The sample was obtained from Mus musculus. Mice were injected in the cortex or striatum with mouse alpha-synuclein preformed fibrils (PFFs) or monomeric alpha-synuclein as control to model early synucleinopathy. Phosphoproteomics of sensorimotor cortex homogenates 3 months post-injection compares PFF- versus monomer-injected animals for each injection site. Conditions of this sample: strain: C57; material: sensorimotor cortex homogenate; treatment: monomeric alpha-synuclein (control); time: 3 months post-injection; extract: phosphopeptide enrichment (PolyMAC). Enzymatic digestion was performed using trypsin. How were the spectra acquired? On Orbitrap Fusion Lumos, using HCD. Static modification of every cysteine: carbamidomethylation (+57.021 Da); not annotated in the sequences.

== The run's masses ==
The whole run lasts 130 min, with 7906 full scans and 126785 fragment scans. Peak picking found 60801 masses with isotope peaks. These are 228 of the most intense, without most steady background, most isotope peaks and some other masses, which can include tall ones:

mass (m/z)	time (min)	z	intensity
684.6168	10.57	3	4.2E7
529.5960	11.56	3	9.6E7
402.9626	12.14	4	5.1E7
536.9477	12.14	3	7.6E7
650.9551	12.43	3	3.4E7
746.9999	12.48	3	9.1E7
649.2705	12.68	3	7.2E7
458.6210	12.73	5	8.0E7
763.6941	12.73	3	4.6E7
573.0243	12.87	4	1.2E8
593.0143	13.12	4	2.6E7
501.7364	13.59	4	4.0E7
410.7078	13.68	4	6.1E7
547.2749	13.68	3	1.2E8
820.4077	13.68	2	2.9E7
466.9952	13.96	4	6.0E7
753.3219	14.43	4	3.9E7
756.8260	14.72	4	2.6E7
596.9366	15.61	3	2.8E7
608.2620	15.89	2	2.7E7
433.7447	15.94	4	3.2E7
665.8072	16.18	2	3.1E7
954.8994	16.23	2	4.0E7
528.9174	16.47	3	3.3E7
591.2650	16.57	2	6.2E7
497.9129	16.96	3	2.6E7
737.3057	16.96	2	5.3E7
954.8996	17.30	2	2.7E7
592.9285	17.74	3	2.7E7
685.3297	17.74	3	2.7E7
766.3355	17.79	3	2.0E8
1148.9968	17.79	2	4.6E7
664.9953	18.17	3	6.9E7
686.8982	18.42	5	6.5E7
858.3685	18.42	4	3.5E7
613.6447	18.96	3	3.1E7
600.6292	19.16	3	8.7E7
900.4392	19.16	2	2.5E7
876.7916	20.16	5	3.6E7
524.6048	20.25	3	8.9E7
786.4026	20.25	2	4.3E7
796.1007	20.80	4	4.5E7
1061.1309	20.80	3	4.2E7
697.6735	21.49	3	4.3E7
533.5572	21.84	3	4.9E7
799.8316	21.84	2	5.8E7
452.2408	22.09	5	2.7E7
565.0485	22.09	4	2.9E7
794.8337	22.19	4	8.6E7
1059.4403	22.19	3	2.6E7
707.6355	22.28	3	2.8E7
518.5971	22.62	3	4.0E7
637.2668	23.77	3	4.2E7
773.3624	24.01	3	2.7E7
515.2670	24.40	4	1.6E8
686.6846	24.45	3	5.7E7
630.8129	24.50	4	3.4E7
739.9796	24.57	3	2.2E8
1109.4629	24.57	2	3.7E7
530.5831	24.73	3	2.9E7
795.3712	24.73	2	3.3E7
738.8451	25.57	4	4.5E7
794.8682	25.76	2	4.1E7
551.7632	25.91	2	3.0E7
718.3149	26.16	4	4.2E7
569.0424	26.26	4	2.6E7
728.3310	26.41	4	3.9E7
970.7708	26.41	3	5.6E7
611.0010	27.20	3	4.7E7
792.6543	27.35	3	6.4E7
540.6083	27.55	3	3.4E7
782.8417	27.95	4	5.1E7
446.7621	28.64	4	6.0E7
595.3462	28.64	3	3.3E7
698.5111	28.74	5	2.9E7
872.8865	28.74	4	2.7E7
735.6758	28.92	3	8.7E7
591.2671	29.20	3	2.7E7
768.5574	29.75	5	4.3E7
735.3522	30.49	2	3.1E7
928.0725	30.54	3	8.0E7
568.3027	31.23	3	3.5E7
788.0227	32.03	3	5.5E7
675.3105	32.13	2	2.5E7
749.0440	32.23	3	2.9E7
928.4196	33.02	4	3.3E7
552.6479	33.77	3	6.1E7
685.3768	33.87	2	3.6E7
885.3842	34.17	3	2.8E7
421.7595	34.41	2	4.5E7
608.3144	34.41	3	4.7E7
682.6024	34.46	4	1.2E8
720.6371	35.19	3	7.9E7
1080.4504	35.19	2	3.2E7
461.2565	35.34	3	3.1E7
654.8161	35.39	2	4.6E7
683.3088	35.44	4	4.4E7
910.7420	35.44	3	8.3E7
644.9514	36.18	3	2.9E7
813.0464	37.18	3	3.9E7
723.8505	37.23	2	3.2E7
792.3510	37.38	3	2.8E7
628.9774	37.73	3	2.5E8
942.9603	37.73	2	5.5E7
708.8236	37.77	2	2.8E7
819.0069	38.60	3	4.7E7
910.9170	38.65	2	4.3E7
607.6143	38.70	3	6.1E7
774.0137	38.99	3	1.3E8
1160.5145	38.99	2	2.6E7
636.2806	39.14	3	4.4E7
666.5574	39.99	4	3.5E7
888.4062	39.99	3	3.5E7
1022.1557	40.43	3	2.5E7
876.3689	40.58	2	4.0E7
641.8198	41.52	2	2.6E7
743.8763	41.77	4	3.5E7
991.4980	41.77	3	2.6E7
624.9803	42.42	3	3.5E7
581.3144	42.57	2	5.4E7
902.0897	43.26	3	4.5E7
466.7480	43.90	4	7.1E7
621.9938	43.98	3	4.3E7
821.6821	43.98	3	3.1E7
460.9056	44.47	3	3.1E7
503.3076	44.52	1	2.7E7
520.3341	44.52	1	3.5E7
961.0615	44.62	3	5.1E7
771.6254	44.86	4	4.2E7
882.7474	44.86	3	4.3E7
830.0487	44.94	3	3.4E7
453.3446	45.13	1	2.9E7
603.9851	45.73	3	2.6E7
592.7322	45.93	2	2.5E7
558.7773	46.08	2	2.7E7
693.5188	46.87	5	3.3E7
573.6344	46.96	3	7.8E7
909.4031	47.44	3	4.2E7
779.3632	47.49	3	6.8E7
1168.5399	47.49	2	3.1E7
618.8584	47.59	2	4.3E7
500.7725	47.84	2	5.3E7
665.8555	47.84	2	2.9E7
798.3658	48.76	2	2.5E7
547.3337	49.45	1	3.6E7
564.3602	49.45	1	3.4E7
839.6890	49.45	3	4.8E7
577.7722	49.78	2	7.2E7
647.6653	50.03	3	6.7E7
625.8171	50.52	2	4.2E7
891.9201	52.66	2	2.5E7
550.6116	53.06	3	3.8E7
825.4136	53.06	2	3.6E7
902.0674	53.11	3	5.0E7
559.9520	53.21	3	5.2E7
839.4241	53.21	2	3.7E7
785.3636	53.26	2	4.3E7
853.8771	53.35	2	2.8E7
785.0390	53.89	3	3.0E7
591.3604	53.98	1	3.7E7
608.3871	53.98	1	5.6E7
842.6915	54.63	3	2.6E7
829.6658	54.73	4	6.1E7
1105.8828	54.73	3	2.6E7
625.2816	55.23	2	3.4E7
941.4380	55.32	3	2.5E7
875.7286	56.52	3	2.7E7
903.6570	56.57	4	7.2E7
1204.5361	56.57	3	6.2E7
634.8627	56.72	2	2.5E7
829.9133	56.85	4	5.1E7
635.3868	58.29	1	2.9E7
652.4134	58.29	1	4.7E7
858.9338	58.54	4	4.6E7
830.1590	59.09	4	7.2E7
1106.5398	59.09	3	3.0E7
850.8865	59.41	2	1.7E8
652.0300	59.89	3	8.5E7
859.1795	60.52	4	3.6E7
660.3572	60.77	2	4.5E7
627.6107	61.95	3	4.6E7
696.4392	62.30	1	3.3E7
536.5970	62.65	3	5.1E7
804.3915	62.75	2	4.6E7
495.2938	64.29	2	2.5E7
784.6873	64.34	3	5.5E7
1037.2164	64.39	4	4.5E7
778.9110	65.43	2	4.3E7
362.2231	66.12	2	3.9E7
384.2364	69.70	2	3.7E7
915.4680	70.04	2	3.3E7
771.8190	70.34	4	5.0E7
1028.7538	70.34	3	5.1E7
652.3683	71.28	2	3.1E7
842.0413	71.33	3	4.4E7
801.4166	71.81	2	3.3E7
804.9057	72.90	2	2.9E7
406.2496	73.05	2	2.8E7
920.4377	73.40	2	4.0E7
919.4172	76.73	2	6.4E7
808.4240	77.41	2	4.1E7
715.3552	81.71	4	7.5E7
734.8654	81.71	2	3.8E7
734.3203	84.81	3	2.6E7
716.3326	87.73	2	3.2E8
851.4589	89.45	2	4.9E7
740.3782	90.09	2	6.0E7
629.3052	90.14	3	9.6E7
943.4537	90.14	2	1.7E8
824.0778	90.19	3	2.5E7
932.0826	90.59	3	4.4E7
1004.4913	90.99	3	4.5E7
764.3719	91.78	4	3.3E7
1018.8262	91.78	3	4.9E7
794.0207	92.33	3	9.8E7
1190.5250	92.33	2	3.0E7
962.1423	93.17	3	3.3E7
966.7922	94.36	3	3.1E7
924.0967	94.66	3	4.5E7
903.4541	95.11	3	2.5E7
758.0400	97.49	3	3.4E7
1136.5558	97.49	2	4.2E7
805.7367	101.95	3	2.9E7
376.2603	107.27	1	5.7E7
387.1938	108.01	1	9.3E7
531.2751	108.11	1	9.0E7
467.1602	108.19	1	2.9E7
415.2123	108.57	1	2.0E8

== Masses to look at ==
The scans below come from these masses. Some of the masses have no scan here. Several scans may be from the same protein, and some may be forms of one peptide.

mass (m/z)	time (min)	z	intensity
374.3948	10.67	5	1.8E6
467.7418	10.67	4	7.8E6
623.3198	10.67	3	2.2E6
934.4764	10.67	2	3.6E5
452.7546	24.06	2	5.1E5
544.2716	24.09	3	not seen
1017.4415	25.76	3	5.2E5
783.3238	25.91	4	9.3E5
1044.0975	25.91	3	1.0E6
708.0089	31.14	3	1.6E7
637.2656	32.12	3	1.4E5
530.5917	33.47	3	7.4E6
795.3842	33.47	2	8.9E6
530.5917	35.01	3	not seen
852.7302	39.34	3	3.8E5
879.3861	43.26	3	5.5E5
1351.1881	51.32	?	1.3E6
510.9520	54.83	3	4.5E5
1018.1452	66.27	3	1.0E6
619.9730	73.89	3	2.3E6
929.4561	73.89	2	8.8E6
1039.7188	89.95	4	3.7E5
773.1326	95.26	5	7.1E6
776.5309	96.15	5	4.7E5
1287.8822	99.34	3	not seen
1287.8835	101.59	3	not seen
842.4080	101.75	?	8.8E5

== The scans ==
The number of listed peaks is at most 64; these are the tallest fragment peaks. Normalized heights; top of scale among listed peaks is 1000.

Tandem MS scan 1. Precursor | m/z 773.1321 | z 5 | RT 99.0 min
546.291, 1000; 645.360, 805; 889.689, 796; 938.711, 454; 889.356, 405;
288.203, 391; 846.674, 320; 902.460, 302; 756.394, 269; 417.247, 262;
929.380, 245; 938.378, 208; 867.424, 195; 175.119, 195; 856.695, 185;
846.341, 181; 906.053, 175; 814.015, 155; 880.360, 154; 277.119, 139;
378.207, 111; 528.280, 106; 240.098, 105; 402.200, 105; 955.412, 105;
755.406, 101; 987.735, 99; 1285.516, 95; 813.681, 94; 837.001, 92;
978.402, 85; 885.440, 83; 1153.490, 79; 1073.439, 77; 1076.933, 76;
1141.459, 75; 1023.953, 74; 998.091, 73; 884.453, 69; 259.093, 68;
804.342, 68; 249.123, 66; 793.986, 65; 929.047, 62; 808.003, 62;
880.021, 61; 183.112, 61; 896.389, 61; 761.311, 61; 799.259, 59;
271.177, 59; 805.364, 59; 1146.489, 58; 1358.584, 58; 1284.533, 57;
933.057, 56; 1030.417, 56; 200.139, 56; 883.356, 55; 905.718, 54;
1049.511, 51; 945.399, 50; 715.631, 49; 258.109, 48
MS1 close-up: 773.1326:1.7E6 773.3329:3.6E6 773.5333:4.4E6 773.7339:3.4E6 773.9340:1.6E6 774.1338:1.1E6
Shortlist:
#1 SAKDS[Phospho]DDEEEVVHVDRDHFMDEFFEQVEEIR (prob. 85%)
Fragment annotation:
175.119 y(1)
200.139 internal AK
240.098 internal EQ-H2O
249.123 internal EF-CO
258.109 internal EQ
259.093 internal EE
271.177 y(2)-NH3
277.119 internal EF
288.203 y(2)
378.207 y(6)-H2O++
402.200 b(4)
417.247 y(3)
528.280 y(4)-H2O
546.291 y(4)
645.360 y(5)
755.406 y(6)-H2O
756.394 y(6)-NH3
799.259 b(7)
808.003 b(20)+++
846.341 b(21)+++
846.674 b(21)+++ isotope
884.453 y(7)-H2O
885.440 y(7)-NH3
889.356 b(22)+++
889.689 b(22)+++ isotope
902.460 y(7)
938.378 b(23)+++
938.711 b(23)+++ isotope
1030.417 b(25)+++
1284.533 b(22)-H3PO4++

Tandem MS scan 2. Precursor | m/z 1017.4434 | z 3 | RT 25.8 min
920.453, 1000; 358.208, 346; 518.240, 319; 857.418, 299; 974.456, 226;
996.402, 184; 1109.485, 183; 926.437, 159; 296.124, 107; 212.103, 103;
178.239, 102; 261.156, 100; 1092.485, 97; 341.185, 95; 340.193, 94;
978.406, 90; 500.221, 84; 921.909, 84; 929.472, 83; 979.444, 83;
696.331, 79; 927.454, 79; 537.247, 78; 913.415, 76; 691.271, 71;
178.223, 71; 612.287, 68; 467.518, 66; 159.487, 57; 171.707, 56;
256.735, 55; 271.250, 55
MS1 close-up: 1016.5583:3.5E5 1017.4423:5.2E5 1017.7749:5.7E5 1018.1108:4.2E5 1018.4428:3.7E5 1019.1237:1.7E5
Shortlist:
#1 TPDGGHSSQEIKSETSSNPSS[Phospho]PEICPNK (prob. 85%)
Fragment annotation:
212.103 internal NP
261.156 y(2)
296.124 b(3)-H2O
341.185 y(3)-NH3
358.208 y(3)
500.221 internal PEIC
518.240 y(4)
691.271 internal PSS[Phospho]PEI
857.418 y(7)
921.909 b(18)++
926.437 y(8)-H3PO4
996.402 b(10)
1092.485 y(19)++
1109.485 b(11)

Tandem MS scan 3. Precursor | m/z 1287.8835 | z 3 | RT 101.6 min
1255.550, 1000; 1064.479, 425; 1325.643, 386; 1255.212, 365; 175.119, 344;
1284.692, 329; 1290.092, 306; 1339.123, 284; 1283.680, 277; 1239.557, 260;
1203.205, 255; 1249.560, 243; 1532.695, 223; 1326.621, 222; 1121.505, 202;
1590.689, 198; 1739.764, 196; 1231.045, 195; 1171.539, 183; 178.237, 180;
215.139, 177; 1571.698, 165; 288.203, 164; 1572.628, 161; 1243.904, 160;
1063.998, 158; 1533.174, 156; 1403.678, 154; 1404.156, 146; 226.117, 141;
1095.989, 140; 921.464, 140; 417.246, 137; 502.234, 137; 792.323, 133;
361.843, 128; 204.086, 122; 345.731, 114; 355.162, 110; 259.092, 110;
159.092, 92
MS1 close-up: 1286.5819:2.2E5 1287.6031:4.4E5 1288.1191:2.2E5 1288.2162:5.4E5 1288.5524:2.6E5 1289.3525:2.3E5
Same neutral mass as scan 1, at another charge, but 3 min later. A modification may sit on another residue here, which would move the fragments between the two sites. The peaks in common include scan 1's y(1), y(2) and y(3).
Shortlist:
#1 S[Phospho]AKDSDDEEEVVHVDRDHFMDEFFEQVEEIR (prob. 70%)
#2 SAKDS[Phospho]DDEEEVVHVDRDHFMDEFFEQVEEIR (prob. 20%)
The peaks do not settle the modification site.
Fragment annotation, assuming the first:
175.119 y(1)
288.203 y(2)
417.246 y(3)
1063.998 y(16)++
1121.505 y(17)++
1231.045 y(19)-NH3++
1239.557 y(19)++
1255.212 precursor-H3PO4+++
1255.550 precursor-H3PO4+++ isotope
1325.643 y(10)
1571.698 y(12)
1739.764 y(28)-NH3++

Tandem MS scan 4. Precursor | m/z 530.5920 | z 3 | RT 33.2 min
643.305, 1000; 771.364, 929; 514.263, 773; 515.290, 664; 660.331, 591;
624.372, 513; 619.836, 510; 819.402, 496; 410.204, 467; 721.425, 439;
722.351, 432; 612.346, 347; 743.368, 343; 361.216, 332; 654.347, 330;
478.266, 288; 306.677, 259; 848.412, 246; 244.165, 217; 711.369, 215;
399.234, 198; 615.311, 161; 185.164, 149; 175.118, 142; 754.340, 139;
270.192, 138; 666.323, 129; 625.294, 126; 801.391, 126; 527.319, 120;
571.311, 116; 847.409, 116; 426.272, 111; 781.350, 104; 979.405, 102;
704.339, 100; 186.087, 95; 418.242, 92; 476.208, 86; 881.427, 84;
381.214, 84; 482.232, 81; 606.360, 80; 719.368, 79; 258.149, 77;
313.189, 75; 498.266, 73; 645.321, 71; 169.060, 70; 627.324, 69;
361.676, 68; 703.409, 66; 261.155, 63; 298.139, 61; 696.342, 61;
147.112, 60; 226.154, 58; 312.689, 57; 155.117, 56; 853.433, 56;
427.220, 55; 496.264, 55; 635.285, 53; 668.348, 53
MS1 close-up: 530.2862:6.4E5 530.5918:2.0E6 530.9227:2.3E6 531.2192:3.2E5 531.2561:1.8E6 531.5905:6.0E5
Shortlist:
#1 RLEDEQPPTLS[Phospho]PK (prob. 98%)
Fragment annotation:
147.112 y(1)
226.154 y(2)-H2O
244.165 y(2)
270.192 b(2)
312.689 y(6)-H3PO4++
313.189 y(3)-H3PO4
361.216 y(7)-H3PO4++
361.676 y(6)++
399.234 b(3)
410.204 y(7)++
426.272 y(4)-H3PO4
514.263 b(4)
527.319 y(5)-H3PO4
615.311 a(5)
624.372 y(6)-H3PO4
625.294 y(5)
643.305 b(5)
668.348 y(12)-H3PO4++
704.339 y(6)-H2O
721.425 y(7)-H3PO4
722.351 y(6)
743.368 a(6)
754.340 b(6)-NH3
771.364 b(6)
801.391 y(7)-H2O
819.402 y(7)

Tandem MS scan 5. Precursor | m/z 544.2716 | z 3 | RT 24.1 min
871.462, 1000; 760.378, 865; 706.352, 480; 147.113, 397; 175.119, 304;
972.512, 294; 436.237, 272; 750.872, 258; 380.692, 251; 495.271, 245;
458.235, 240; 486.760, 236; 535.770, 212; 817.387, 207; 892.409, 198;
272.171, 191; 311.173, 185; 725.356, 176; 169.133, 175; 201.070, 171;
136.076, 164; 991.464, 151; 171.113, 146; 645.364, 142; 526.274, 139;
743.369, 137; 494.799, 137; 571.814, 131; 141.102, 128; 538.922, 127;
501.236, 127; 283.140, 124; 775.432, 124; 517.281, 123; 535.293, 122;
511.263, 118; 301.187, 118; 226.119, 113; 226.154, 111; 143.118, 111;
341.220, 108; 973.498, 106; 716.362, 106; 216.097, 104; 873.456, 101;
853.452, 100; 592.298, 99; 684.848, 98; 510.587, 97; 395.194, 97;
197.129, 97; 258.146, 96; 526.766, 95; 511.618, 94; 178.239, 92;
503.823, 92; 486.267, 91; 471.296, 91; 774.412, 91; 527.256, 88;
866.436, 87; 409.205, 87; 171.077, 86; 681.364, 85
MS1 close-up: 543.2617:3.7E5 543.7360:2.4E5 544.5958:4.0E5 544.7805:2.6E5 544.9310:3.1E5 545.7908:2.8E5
Shortlist:
#1 MNQDGLTPQ[Deamidated]QRVDK (prob. 75%)
#2 MNQDGLTPQQ[Deamidated]RVDK (prob. 5%)
The peaks do not settle the modification site.
Fragment annotation, assuming the first:
147.113 y(1)
436.237 y(7)++
486.760 y(8)++
511.263 internal PQ[Deamidated]QR
571.814 y(10)++
645.364 y(5)
684.848 y(12)-NH3++
725.356 internal PQ[Deamidated]QRVD
774.412 y(6)
853.452 y(7)-H2O
871.462 y(7)
972.512 y(8)

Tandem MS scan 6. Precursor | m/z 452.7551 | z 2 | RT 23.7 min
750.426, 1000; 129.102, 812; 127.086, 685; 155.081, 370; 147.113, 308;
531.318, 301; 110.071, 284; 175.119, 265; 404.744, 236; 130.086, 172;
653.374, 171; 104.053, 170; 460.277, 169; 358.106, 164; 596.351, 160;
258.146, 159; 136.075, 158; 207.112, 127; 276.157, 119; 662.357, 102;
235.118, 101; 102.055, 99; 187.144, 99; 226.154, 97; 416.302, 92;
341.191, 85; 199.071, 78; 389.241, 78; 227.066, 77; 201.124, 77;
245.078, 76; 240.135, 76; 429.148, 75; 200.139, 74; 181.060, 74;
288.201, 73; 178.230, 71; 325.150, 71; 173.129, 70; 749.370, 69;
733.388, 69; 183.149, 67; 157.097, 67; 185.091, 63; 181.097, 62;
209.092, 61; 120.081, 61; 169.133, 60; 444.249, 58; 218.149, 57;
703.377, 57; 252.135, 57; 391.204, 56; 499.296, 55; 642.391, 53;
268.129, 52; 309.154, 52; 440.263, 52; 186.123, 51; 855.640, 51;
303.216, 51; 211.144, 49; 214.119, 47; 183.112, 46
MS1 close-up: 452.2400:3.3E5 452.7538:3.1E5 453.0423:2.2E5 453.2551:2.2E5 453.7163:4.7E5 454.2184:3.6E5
Shortlist:
#1 GPPGPPGGLR (prob. 99%)
Fragment annotation:
127.086 a(2)
155.081 b(2)
175.119 y(1)
252.135 b(3)
288.201 y(2)
309.154 b(4)
499.296 y(5)
596.351 y(6)
653.374 y(7)
733.388 y(8)-NH3
750.426 y(8)

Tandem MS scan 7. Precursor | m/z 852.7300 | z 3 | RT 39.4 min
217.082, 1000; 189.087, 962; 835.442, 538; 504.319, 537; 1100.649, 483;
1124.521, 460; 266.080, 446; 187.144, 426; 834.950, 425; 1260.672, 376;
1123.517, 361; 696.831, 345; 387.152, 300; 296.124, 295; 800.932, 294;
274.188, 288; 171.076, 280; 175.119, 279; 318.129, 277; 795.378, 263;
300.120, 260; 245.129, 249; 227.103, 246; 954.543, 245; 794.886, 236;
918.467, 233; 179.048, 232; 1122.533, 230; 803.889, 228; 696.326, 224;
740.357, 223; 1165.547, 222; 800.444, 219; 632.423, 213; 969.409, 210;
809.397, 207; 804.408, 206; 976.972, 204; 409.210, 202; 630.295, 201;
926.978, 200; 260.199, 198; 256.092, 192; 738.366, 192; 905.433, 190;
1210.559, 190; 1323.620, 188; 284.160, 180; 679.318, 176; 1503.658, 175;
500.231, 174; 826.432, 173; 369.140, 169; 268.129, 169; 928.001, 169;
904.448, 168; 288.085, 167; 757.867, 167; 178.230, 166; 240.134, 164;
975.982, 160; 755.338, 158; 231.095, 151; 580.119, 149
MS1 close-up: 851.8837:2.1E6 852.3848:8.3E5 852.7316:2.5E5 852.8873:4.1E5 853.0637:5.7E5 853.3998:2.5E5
Shortlist:
#1 SETSSNPSS[Phospho]PEICPNKEKPFIK (prob. 85%)
Fragment annotation:
189.087 a(2)
217.082 b(2)
260.199 y(2)
300.120 b(3)-H2O
318.129 b(3)
387.152 b(4)-H2O
500.231 internal CPNK
504.319 y(4)
632.423 y(5)
800.444 y(13)++
834.950 y(14)-H3PO4++
926.978 y(16)-H3PO4++
975.982 y(16)++
1100.649 y(9)
1260.672 y(10)

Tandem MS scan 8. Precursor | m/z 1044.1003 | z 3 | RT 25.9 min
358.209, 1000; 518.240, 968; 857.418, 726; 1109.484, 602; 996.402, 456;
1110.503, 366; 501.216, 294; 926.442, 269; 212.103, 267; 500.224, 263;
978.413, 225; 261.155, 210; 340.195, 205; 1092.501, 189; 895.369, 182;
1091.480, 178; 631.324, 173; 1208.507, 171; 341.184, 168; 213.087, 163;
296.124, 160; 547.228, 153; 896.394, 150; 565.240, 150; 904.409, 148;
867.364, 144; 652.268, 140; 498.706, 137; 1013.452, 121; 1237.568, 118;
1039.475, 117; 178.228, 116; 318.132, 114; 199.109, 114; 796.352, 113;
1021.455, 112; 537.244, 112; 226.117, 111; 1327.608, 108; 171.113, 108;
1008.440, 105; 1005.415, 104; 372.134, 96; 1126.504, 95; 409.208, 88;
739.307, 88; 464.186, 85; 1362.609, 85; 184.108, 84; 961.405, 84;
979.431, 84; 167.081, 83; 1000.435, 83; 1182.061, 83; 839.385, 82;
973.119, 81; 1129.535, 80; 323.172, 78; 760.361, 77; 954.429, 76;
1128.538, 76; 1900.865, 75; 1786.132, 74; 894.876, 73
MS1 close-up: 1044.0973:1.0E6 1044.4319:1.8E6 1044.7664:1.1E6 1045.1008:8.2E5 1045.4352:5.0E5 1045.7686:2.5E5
Shortlist:
#1 TPDGGHSSQEIKSETSS[Phospho]NPSS[Phospho]PEICPNK (prob. 40%)
#2 TPDGGHSSQEIKSETS[Phospho]SNPSS[Phospho]PEICPNK (prob. 20%)
#3 TPDGGHSSQEIKSET[Phospho]SSNPSS[Phospho]PEICPNK (prob. 10%)
#4 TPDGGHSSQEIKS[Phospho]ETSSNPSS[Phospho]PEICPNK (prob. 10%)
The peaks do not settle the modification site.
Fragment annotation, assuming the first:
171.113 a(2)
184.108 internal NP-CO
199.109 b(2)
212.103 internal NP
213.087 internal PD
261.155 y(2)
296.124 b(3)-H2O
318.132 internal SET
341.184 y(3)-NH3
358.209 y(3)
372.134 internal CPN
464.186 internal PDGGH
498.706 b(10)++
501.216 y(4)-NH3
518.240 y(4)
537.244 a(6)
547.228 b(6)-H2O
565.240 b(6)
631.324 y(5)
652.268 b(7)
739.307 b(8)
760.361 y(6)
857.418 y(7)
867.364 b(9)
926.442 y(8)-H3PO4
996.402 b(10)
1091.480 b(11)-H2O
1109.484 b(11)
1208.507 y(10)
1237.568 b(12)

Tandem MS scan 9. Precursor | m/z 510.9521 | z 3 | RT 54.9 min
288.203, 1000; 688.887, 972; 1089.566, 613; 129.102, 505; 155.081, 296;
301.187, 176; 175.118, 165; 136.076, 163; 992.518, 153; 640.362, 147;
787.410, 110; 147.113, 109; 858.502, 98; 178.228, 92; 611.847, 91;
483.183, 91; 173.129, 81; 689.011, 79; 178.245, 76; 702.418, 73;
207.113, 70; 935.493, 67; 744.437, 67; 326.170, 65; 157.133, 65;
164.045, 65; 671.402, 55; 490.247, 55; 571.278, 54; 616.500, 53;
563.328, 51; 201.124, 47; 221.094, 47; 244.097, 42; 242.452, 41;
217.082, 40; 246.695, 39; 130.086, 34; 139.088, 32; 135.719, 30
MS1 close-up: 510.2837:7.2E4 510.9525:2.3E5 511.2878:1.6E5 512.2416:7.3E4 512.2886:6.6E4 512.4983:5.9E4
Against scan 6, the neutral mass is about 626.34 Da heavier. Shared peaks include scan 6's b(2), y(1) and y(2).
Shortlist:
#1 GPPGPPGGLRIEDIR (prob. 90%)
Fragment annotation:
155.081 b(2)
175.118 y(1)
288.203 y(2)
563.328 y(10)++
611.847 y(11)++
640.362 y(12)++
688.887 y(13)++

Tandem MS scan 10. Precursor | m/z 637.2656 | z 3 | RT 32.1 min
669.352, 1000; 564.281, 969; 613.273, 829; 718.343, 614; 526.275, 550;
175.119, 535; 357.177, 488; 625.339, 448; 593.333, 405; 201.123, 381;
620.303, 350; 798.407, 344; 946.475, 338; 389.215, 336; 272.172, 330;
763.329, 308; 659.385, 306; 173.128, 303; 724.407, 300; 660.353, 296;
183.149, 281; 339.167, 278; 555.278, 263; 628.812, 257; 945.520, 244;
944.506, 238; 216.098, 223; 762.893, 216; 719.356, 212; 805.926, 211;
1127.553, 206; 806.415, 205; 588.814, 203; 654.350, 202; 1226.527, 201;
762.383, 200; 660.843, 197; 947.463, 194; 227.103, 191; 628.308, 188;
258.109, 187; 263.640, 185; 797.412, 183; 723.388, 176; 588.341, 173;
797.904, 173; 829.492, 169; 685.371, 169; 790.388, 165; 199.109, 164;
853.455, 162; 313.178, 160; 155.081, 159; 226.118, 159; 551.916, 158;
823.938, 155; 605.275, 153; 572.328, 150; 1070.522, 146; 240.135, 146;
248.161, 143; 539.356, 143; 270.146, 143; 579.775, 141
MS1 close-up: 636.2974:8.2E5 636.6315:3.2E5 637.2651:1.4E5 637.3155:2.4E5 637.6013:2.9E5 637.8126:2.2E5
Shortlist:
#1 SAKDS[Phospho]DDEEEVVHVDR (prob. 80%)
#2 S[Phospho]AKDSDDEEEVVHVDR (prob. 10%)
The peaks do not settle the modification site.
Fragment annotation, assuming the first:
175.119 y(1)
263.640 y(4)++
270.146 b(3)-NH3
313.178 y(5)++
389.215 y(3)
526.275 y(4)
605.275 y(10)-NH3++
625.339 y(5)
724.407 y(6)
763.329 y(13)-H3PO4++
853.455 y(7)

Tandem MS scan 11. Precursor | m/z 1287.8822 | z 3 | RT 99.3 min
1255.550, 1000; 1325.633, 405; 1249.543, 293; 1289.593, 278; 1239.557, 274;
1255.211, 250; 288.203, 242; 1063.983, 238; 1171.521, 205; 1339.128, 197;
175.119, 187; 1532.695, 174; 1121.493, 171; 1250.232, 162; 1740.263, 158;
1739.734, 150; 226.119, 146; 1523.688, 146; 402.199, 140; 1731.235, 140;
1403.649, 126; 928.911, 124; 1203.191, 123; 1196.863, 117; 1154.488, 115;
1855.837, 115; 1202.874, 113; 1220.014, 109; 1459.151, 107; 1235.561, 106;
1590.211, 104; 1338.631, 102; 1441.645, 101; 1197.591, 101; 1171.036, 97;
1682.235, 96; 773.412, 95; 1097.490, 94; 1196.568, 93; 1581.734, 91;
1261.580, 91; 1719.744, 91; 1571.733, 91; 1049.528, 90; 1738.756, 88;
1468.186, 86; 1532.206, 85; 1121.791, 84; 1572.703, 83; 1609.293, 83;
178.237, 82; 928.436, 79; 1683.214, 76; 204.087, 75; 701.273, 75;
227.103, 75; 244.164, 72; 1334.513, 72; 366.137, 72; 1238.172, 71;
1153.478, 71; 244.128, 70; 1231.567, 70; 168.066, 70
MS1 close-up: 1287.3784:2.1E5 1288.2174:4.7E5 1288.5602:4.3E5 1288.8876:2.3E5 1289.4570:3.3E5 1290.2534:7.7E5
Same neutral mass as scan 1, in a different charge state and at about the same time. The peaks in common include that scan's b(4), y(1) and y(2).
Shortlist:
#1 SAKDS[Phospho]DDEEEVVHVDRDHFMDEFFEQVEEIR (prob. 70%)
#2 S[Phospho]AKDSDDEEEVVHVDRDHFMDEFFEQVEEIR (prob. 15%)
The peaks do not settle the modification site.
Fragment annotation, assuming the first:
175.119 y(1)
288.203 y(2)
402.199 b(4)
701.273 b(7)-H3PO4
773.412 y(6)
928.436 y(14)++
1049.528 y(8)
1063.983 y(16)++
1121.493 y(17)++
1171.036 y(18)++
1220.014 b(21)-H3PO4++
1239.557 y(19)++
1255.211 precursor-H3PO4+++
1255.550 precursor-H3PO4+++ isotope
1325.633 y(10)
1338.631 y(21)++
1339.128 y(21)++ isotope
1459.151 y(23)-NH3++
1523.688 y(24)-NH3++
1532.206 y(24)++
1532.695 y(24)++ isotope
1571.733 y(12)
1738.756 b(29)-H3PO4++
1855.837 y(14)

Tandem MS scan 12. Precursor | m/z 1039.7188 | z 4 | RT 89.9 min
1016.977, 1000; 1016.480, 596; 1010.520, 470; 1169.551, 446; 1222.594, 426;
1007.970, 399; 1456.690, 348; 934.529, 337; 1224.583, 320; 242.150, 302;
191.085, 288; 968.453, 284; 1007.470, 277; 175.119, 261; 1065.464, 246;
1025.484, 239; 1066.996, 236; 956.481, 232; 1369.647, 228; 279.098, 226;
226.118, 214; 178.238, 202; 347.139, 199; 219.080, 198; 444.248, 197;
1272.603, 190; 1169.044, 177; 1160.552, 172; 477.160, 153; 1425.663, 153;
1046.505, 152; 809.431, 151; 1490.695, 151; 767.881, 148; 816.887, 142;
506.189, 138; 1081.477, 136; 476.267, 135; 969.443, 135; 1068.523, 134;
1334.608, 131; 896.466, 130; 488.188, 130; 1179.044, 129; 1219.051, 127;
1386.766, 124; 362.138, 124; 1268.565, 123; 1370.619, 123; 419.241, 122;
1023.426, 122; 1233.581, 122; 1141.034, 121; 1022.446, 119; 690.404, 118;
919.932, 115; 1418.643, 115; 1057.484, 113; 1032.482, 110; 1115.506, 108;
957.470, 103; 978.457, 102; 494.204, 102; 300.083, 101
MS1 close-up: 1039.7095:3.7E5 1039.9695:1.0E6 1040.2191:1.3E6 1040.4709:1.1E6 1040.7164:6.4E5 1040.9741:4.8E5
Shortlist:
#1 SMQFDDSIGVLQANSQGFTPPGMDRSS[Phospho]PDNSPVHGMLR (prob. 70%)
#2 SMQFDDSIGVLQANSQGFTPPGMDRS[Phospho]SPDNSPVHGMLR (prob. 15%)
The peaks do not settle the modification site.
Fragment annotation, assuming the first:
175.119 y(1)
191.085 a(2)
219.080 b(2)
347.139 b(3)
419.241 y(3)
476.267 y(4)
494.204 b(4)
506.189 internal QFDD
767.881 y(14)-H3PO4++
809.431 y(7)
896.466 y(8)
1010.520 y(9)
1016.480 y(19)-H3PO4++
1016.977 y(19)-H3PO4++ isotope
1065.464 y(19)++
1066.996 y(20)-H3PO4++
1169.044 y(22)-H3PO4++
1169.551 y(22)-H3PO4++ isotope
1222.594 y(11)
1418.643 b(27)-H3PO4++

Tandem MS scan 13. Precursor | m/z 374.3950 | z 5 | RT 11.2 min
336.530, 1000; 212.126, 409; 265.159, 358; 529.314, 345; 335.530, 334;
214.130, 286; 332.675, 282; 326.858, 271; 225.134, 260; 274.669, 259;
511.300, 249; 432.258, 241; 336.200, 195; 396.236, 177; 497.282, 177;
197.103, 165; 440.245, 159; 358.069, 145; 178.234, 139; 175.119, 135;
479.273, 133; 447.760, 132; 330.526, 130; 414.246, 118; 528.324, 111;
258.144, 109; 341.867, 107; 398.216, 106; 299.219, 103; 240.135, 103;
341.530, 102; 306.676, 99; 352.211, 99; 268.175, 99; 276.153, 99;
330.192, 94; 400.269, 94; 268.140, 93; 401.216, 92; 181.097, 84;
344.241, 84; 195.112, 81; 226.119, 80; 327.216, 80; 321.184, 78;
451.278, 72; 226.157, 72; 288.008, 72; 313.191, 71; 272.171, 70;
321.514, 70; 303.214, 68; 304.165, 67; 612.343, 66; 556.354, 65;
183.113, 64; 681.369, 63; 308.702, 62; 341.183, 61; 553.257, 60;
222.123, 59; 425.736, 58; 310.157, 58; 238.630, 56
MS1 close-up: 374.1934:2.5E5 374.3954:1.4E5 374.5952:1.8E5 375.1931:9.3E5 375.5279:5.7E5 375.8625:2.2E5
Shortlist:
#1 VHVNSVNPNYTGGEPKR (prob. 90%)
Fragment annotation:
175.119 y(1)
265.159 y(4)++
303.214 y(2)
336.200 b(3)
400.269 y(3)
511.300 y(4)-H2O
529.314 y(4)

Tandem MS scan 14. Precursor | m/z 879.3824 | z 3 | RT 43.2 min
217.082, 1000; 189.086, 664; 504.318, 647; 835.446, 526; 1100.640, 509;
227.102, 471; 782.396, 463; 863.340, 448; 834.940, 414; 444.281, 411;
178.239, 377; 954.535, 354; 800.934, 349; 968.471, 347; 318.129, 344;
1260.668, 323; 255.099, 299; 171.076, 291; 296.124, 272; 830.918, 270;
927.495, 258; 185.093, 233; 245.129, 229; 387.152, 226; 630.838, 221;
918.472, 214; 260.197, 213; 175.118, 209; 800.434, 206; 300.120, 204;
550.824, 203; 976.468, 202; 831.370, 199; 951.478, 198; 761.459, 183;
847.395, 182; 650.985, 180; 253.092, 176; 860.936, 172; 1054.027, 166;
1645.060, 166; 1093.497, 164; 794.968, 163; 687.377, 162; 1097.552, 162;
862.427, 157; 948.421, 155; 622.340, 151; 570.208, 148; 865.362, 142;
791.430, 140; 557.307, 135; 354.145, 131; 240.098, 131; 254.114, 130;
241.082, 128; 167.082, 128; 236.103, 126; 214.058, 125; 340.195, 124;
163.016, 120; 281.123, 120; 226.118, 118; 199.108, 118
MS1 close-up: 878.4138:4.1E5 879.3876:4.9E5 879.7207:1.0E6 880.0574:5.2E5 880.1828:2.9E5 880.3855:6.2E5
Compared with scan 7, the neutral mass is about 79.96 Da heavier. The peaks in common include that scan's b(2), b(3), y(2), y(4), y(9), y(10) and y(13)++.
Shortlist:
#1 SETSSNPS[Phospho]S[Phospho]PEICPNKEKPFIK (prob. 60%)
#2 SETSS[Phospho]NPSS[Phospho]PEICPNKEKPFIK (prob. 15%)
#3 SETS[Phospho]SNPSS[Phospho]PEICPNKEKPFIK (prob. 15%)
The peaks do not settle the modification site.
Fragment annotation, assuming the first:
189.086 a(2)
217.082 b(2)
260.197 y(2)
300.120 b(3)-H2O
318.129 b(3)
340.195 internal PNK
387.152 b(4)-H2O
504.318 y(4)
550.824 y(9)++
622.340 y(10)-NH3++
630.838 y(10)++
687.377 y(11)++
761.459 y(6)
791.430 y(13)-H2O++
800.434 y(13)++
800.934 y(13)++ isotope
834.940 y(14)-H3PO4++
835.446 y(14)-H3PO4++ isotope
1100.640 y(9)
1260.668 y(10)

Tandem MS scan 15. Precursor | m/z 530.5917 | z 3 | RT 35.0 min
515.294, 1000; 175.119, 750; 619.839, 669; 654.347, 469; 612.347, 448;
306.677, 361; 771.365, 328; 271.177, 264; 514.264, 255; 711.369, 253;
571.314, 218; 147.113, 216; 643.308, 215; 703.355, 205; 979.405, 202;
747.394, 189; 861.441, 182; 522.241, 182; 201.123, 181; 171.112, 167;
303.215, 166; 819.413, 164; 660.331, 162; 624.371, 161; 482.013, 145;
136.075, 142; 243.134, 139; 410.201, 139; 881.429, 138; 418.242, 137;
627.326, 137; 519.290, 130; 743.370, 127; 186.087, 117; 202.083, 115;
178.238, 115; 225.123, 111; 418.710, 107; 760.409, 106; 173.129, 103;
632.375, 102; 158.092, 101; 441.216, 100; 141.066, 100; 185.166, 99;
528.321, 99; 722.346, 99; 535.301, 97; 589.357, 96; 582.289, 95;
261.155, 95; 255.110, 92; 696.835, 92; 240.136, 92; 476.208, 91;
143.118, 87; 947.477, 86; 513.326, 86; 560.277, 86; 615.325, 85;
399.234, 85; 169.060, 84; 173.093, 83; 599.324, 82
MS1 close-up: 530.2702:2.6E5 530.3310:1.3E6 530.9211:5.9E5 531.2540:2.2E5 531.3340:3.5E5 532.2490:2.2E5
Same precursor as scan 4, but 2 min later. Shared peaks include that scan's b(3), b(4), b(5), b(6), y(1), y(6), y(7) and y(7)++.
Shortlist:
#1 RLEDEQPPTLS[Phospho]PK (prob. 95%)
#2 RLEDEQPPT[Phospho]LSPK (prob. 5%)
The peaks do not settle the modification site.
Fragment annotation, assuming the first:
147.113 y(1)
399.234 b(3)
410.201 y(7)++
514.264 b(4)
624.371 y(6)-H3PO4
643.308 b(5)
722.346 y(6)
743.370 a(6)
771.365 b(6)
819.413 y(7)
947.477 y(8)

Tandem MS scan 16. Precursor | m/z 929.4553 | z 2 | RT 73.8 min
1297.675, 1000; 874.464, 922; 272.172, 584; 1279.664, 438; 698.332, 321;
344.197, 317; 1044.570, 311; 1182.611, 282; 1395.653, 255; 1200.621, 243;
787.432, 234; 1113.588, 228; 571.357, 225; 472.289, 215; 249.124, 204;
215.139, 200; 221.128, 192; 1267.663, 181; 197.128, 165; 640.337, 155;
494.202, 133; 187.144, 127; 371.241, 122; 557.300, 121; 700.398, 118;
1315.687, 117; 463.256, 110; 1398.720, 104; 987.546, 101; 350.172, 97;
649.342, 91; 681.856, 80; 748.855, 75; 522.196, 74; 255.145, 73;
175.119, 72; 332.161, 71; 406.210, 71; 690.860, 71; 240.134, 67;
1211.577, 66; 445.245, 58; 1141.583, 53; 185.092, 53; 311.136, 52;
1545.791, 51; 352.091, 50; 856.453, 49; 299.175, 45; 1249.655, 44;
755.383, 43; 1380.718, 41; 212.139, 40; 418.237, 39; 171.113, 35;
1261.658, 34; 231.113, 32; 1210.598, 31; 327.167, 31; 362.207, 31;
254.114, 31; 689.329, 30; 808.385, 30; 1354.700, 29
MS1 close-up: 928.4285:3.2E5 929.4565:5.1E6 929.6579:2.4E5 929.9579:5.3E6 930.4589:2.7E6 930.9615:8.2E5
Shortlist:
#1 ITFTPSS[Phospho]GISSEVTVPR (prob. 99%)
Fragment annotation:
171.113 internal GI
175.119 y(1)
185.092 internal PS
187.144 a(2)
197.128 b(2)-H2O
215.139 b(2)
221.128 internal TF-CO
231.113 internal TF-H2O
249.124 internal TF
255.145 y(2)-NH3
272.172 y(2)
332.161 internal TFT-H2O
344.197 b(3)-H2O
350.172 internal TFT
352.091 internal PSS[Phospho]
362.207 b(3)
371.241 y(3)
445.245 b(4)-H2O
463.256 b(4)
472.289 y(4)
522.196 internal PSS[Phospho]GI
557.300 y(11)-H3PO4++
571.357 y(5)
649.342 y(13)-H3PO4++
689.329 y(13)-H2O++
698.332 y(13)++
700.398 y(6)
748.855 y(14)++
787.432 y(7)
856.453 y(8)-H2O
874.464 y(8)
987.546 y(9)
1044.570 y(10)
1113.588 y(11)-H3PO4
1200.621 y(12)-H3PO4
1211.577 y(11)
1297.675 y(13)-H3PO4
1395.653 y(13)
1398.720 y(14)-H3PO4
1545.791 y(15)-H3PO4

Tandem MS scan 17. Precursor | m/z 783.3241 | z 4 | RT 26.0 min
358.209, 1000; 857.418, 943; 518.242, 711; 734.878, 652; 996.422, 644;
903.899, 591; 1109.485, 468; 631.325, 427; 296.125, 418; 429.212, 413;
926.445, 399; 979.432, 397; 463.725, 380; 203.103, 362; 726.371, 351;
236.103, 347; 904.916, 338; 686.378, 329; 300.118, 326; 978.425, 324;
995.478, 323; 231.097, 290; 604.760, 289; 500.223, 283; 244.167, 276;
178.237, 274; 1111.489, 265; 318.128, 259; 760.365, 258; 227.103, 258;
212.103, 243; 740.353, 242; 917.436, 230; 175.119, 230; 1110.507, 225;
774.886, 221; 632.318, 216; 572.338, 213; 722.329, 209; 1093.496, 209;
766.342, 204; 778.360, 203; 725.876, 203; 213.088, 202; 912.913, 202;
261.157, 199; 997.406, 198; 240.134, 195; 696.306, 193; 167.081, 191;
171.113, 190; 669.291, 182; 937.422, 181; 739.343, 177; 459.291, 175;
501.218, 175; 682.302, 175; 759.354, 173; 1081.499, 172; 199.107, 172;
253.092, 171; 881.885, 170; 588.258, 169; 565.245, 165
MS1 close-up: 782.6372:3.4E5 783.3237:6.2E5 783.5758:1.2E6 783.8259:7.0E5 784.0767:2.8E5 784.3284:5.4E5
Shortlist:
#1 TPDGGHSSQEIKSETS[Phospho]SNPSS[Phospho]PEICPNK (prob. 25%)
#2 TPDGGHSSQEIKSETSS[Phospho]NPSS[Phospho]PEICPNK (prob. 20%)
#3 TPDGGHSSQEIKS[Phospho]ETSSNPSS[Phospho]PEICPNK (prob. 15%)
#4 TPDGGHSSQEIKSET[Phospho]SSNPSS[Phospho]PEICPNK (prob. 10%)
The peaks do not settle the modification site.
Fragment annotation, assuming the first:
171.113 a(2)
199.107 b(2)
261.157 y(2)
296.125 b(3)-H2O
300.118 internal SET-H2O
318.128 internal SET
358.209 y(3)
429.212 y(7)++
463.725 y(8)-H3PO4++
501.218 y(4)-NH3
518.242 y(4)
565.245 b(6)
604.760 y(10)++
631.325 y(5)
760.365 y(6)
857.418 y(7)
912.913 b(18)-H3PO4++
926.445 y(8)-H3PO4
1081.499 a(11)
1109.485 b(11)
1110.507 y(10)-H3PO4

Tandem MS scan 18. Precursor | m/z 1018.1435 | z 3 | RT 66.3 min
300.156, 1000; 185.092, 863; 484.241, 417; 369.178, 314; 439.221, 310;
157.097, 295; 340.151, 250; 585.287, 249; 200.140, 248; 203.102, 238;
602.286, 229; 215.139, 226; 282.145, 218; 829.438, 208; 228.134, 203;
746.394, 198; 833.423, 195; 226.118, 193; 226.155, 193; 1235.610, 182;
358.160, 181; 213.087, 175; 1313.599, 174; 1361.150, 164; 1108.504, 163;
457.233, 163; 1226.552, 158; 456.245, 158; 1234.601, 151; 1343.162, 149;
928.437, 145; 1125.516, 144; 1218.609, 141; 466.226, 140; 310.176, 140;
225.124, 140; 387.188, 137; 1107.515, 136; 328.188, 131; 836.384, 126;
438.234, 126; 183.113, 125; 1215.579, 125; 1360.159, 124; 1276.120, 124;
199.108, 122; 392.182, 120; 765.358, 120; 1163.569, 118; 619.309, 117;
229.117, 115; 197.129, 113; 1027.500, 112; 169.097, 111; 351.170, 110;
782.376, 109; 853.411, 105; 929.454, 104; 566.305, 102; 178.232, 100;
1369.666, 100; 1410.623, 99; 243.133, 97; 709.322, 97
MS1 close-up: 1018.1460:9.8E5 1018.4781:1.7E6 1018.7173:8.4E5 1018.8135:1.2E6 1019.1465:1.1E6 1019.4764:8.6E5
Shortlist:
#1 QVVEYYASQGIS[Phospho]PGAPRPSTPAMTPSPSP (prob. 50%)
#2 QVVEYYASQGISPGAPRPST[Phospho]PAMTPSPSP (prob. 25%)
#3 QVVEYYASQGISPGAPRPS[Phospho]TPAMTPSPSP (prob. 10%)
The peaks do not settle the modification site.
Fragment annotation, assuming the first:
169.097 internal AP
185.092 y(2)-H2O
199.108 internal TP
200.140 a(2)
203.102 y(2)
226.118 internal PGA
228.134 b(2)
229.117 internal VE
282.145 y(3)-H2O
300.156 y(3)
310.176 b(3)-NH3
328.188 internal VVE
369.178 y(4)-H2O
387.188 y(4)
392.182 internal VEY
438.234 b(4)-H2O
439.221 b(4)-NH3
456.245 b(4)
466.226 y(5)-H2O
484.241 y(5)
585.287 y(6)
602.286 b(5)-NH3
619.309 b(5)
782.376 b(6)
836.384 b(7)-NH3
853.411 b(7)
1107.515 b(10)-H2O
1108.504 b(10)-NH3
1125.516 b(10)

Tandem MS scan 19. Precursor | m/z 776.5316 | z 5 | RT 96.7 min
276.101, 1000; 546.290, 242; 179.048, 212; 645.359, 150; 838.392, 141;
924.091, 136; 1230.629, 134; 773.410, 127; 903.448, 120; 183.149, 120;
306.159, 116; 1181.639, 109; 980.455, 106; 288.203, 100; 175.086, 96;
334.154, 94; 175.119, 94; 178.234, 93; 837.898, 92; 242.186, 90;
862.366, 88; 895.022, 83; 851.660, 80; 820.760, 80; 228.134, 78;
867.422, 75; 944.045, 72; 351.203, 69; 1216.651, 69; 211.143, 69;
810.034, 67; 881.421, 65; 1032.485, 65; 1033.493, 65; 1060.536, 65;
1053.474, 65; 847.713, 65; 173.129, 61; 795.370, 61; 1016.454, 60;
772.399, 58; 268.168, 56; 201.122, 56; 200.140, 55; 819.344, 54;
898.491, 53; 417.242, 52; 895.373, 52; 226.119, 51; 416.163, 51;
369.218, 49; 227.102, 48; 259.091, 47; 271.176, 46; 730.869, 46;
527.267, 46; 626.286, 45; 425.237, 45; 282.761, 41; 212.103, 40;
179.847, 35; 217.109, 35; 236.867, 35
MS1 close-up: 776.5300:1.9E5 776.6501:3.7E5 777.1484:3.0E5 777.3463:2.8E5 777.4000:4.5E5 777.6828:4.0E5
Shortlist:
#1 S[Phospho]AKDSDDEEEVVHVDRDHFM[Oxidation]DEFFEQVEEIR via the M+1 peak (prob. 50%)
#2 SAKDS[Phospho]DDEEEVVHVDRDHFM[Oxidation]DEFFEQVEEIR via the M+1 peak (prob. 40%)
The peaks do not settle the modification site.
Fragment annotation, assuming the first:
175.119 y(1)
271.176 y(2)-NH3
276.101 b(5)-H2O++
288.203 y(2)
417.242 y(3)
546.290 y(4)
645.359 y(5)
773.410 y(6)
819.344 b(15)-H3PO4++
851.660 b(21)+++
1032.485 y(8)-NH3
1033.493 y(8)-NH3 isotope

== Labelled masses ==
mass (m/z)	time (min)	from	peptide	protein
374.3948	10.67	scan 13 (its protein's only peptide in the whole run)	VHVNSVNPNYTGGEPKR	Hoxd4 (rests on one peptide)
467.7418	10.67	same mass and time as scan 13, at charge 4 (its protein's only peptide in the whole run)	VHVNSVNPNYTGGEPKR	Hoxd4 (rests on one peptide)
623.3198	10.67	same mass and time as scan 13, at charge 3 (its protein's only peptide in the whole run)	VHVNSVNPNYTGGEPKR	Hoxd4 (rests on one peptide)
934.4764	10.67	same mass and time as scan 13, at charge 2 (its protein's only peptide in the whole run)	VHVNSVNPNYTGGEPKR	Hoxd4 (rests on one peptide)
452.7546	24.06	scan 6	GPPGPPGGLR	Cntn1
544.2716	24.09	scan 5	MNQDGLTPQ[Deamidated]QRVDK (uncertain)	Hpcal4, if the peptide is right
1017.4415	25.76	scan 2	TPDGGHSSQEIKSETSSNPSS[Phospho]PEICPNK	Rap1gap2
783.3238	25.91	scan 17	TPDGGHSSQEIKSETS[Phospho]SNPSS[Phospho]PEICPNK (only a guess)	Rap1gap2, if the peptide is right
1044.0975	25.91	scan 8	TPDGGHSSQEIKSETSS[Phospho]NPSS[Phospho]PEICPNK (only a guess)	Rap1gap2, if the peptide is right
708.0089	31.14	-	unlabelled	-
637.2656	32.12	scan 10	SAKDS[Phospho]DDEEEVVHVDR (site uncertain)	Stx1b
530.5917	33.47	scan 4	RLEDEQPPTLS[Phospho]PK	Kcnma1
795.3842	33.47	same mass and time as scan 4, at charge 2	RLEDEQPPTLS[Phospho]PK	Kcnma1
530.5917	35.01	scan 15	RLEDEQPPTLS[Phospho]PK (site uncertain)	Kcnma1
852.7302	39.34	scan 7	SETSSNPSS[Phospho]PEICPNKEKPFIK	Rap1gap2
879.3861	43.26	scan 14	SETSSNPS[Phospho]S[Phospho]PEICPNKEKPFIK (site uncertain)	Rap1gap2
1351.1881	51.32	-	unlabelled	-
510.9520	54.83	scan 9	GPPGPPGGLRIEDIR	Cntn1
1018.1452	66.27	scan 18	QVVEYYASQGIS[Phospho]PGAPRPSTPAMTPSPSP (site uncertain)	Cpne6
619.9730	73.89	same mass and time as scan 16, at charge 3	ITFTPSS[Phospho]GISSEVTVPR	Tnr
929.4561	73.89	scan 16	ITFTPSS[Phospho]GISSEVTVPR	Tnr
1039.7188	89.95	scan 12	SMQFDDSIGVLQANSQGFTPPGMDRSS[Phospho]PDNSPVHGMLR (site uncertain)	Kcnma1
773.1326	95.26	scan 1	SAKDS[Phospho]DDEEEVVHVDRDHFMDEFFEQVEEIR	Stx1b
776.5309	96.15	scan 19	S[Phospho]AKDSDDEEEVVHVDRDHFM[Oxidation]DEFFEQVEEIR via the M+1 peak (site uncertain)	Stx1b
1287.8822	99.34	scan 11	SAKDS[Phospho]DDEEEVVHVDRDHFMDEFFEQVEEIR (site uncertain)	Stx1b
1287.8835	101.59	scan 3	S[Phospho]AKDSDDEEEVVHVDRDHFMDEFFEQVEEIR (site uncertain)	Stx1b
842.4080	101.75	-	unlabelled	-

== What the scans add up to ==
- Scans 1, 3, 10, 11 and 19: 2 peptides of Syntaxin-1B (Stx1b, P61264). These scans cover residues 10-40 of its 288 residues.
- Scans 2, 7 and 14: 2 peptides of Rap1 GTPase-activating protein 2 (Rap1gap2, Q5SVL6). These scans cover residues 574-607 of its 712 residues. Scans 8 and 17 may belong here too.
- Scans 4, 12 and 15: 2 peptides of Calcium-activated potassium channel subunit alpha-1 (Kcnma1, Q08460). These scans cover residues 701-713 and 898-935 of its 1209 residues.
- Scans 6 and 9: 2 peptides of Contactin-1 (Cntn1, P12960). These scans cover residues 604-618 of its 1020 residues.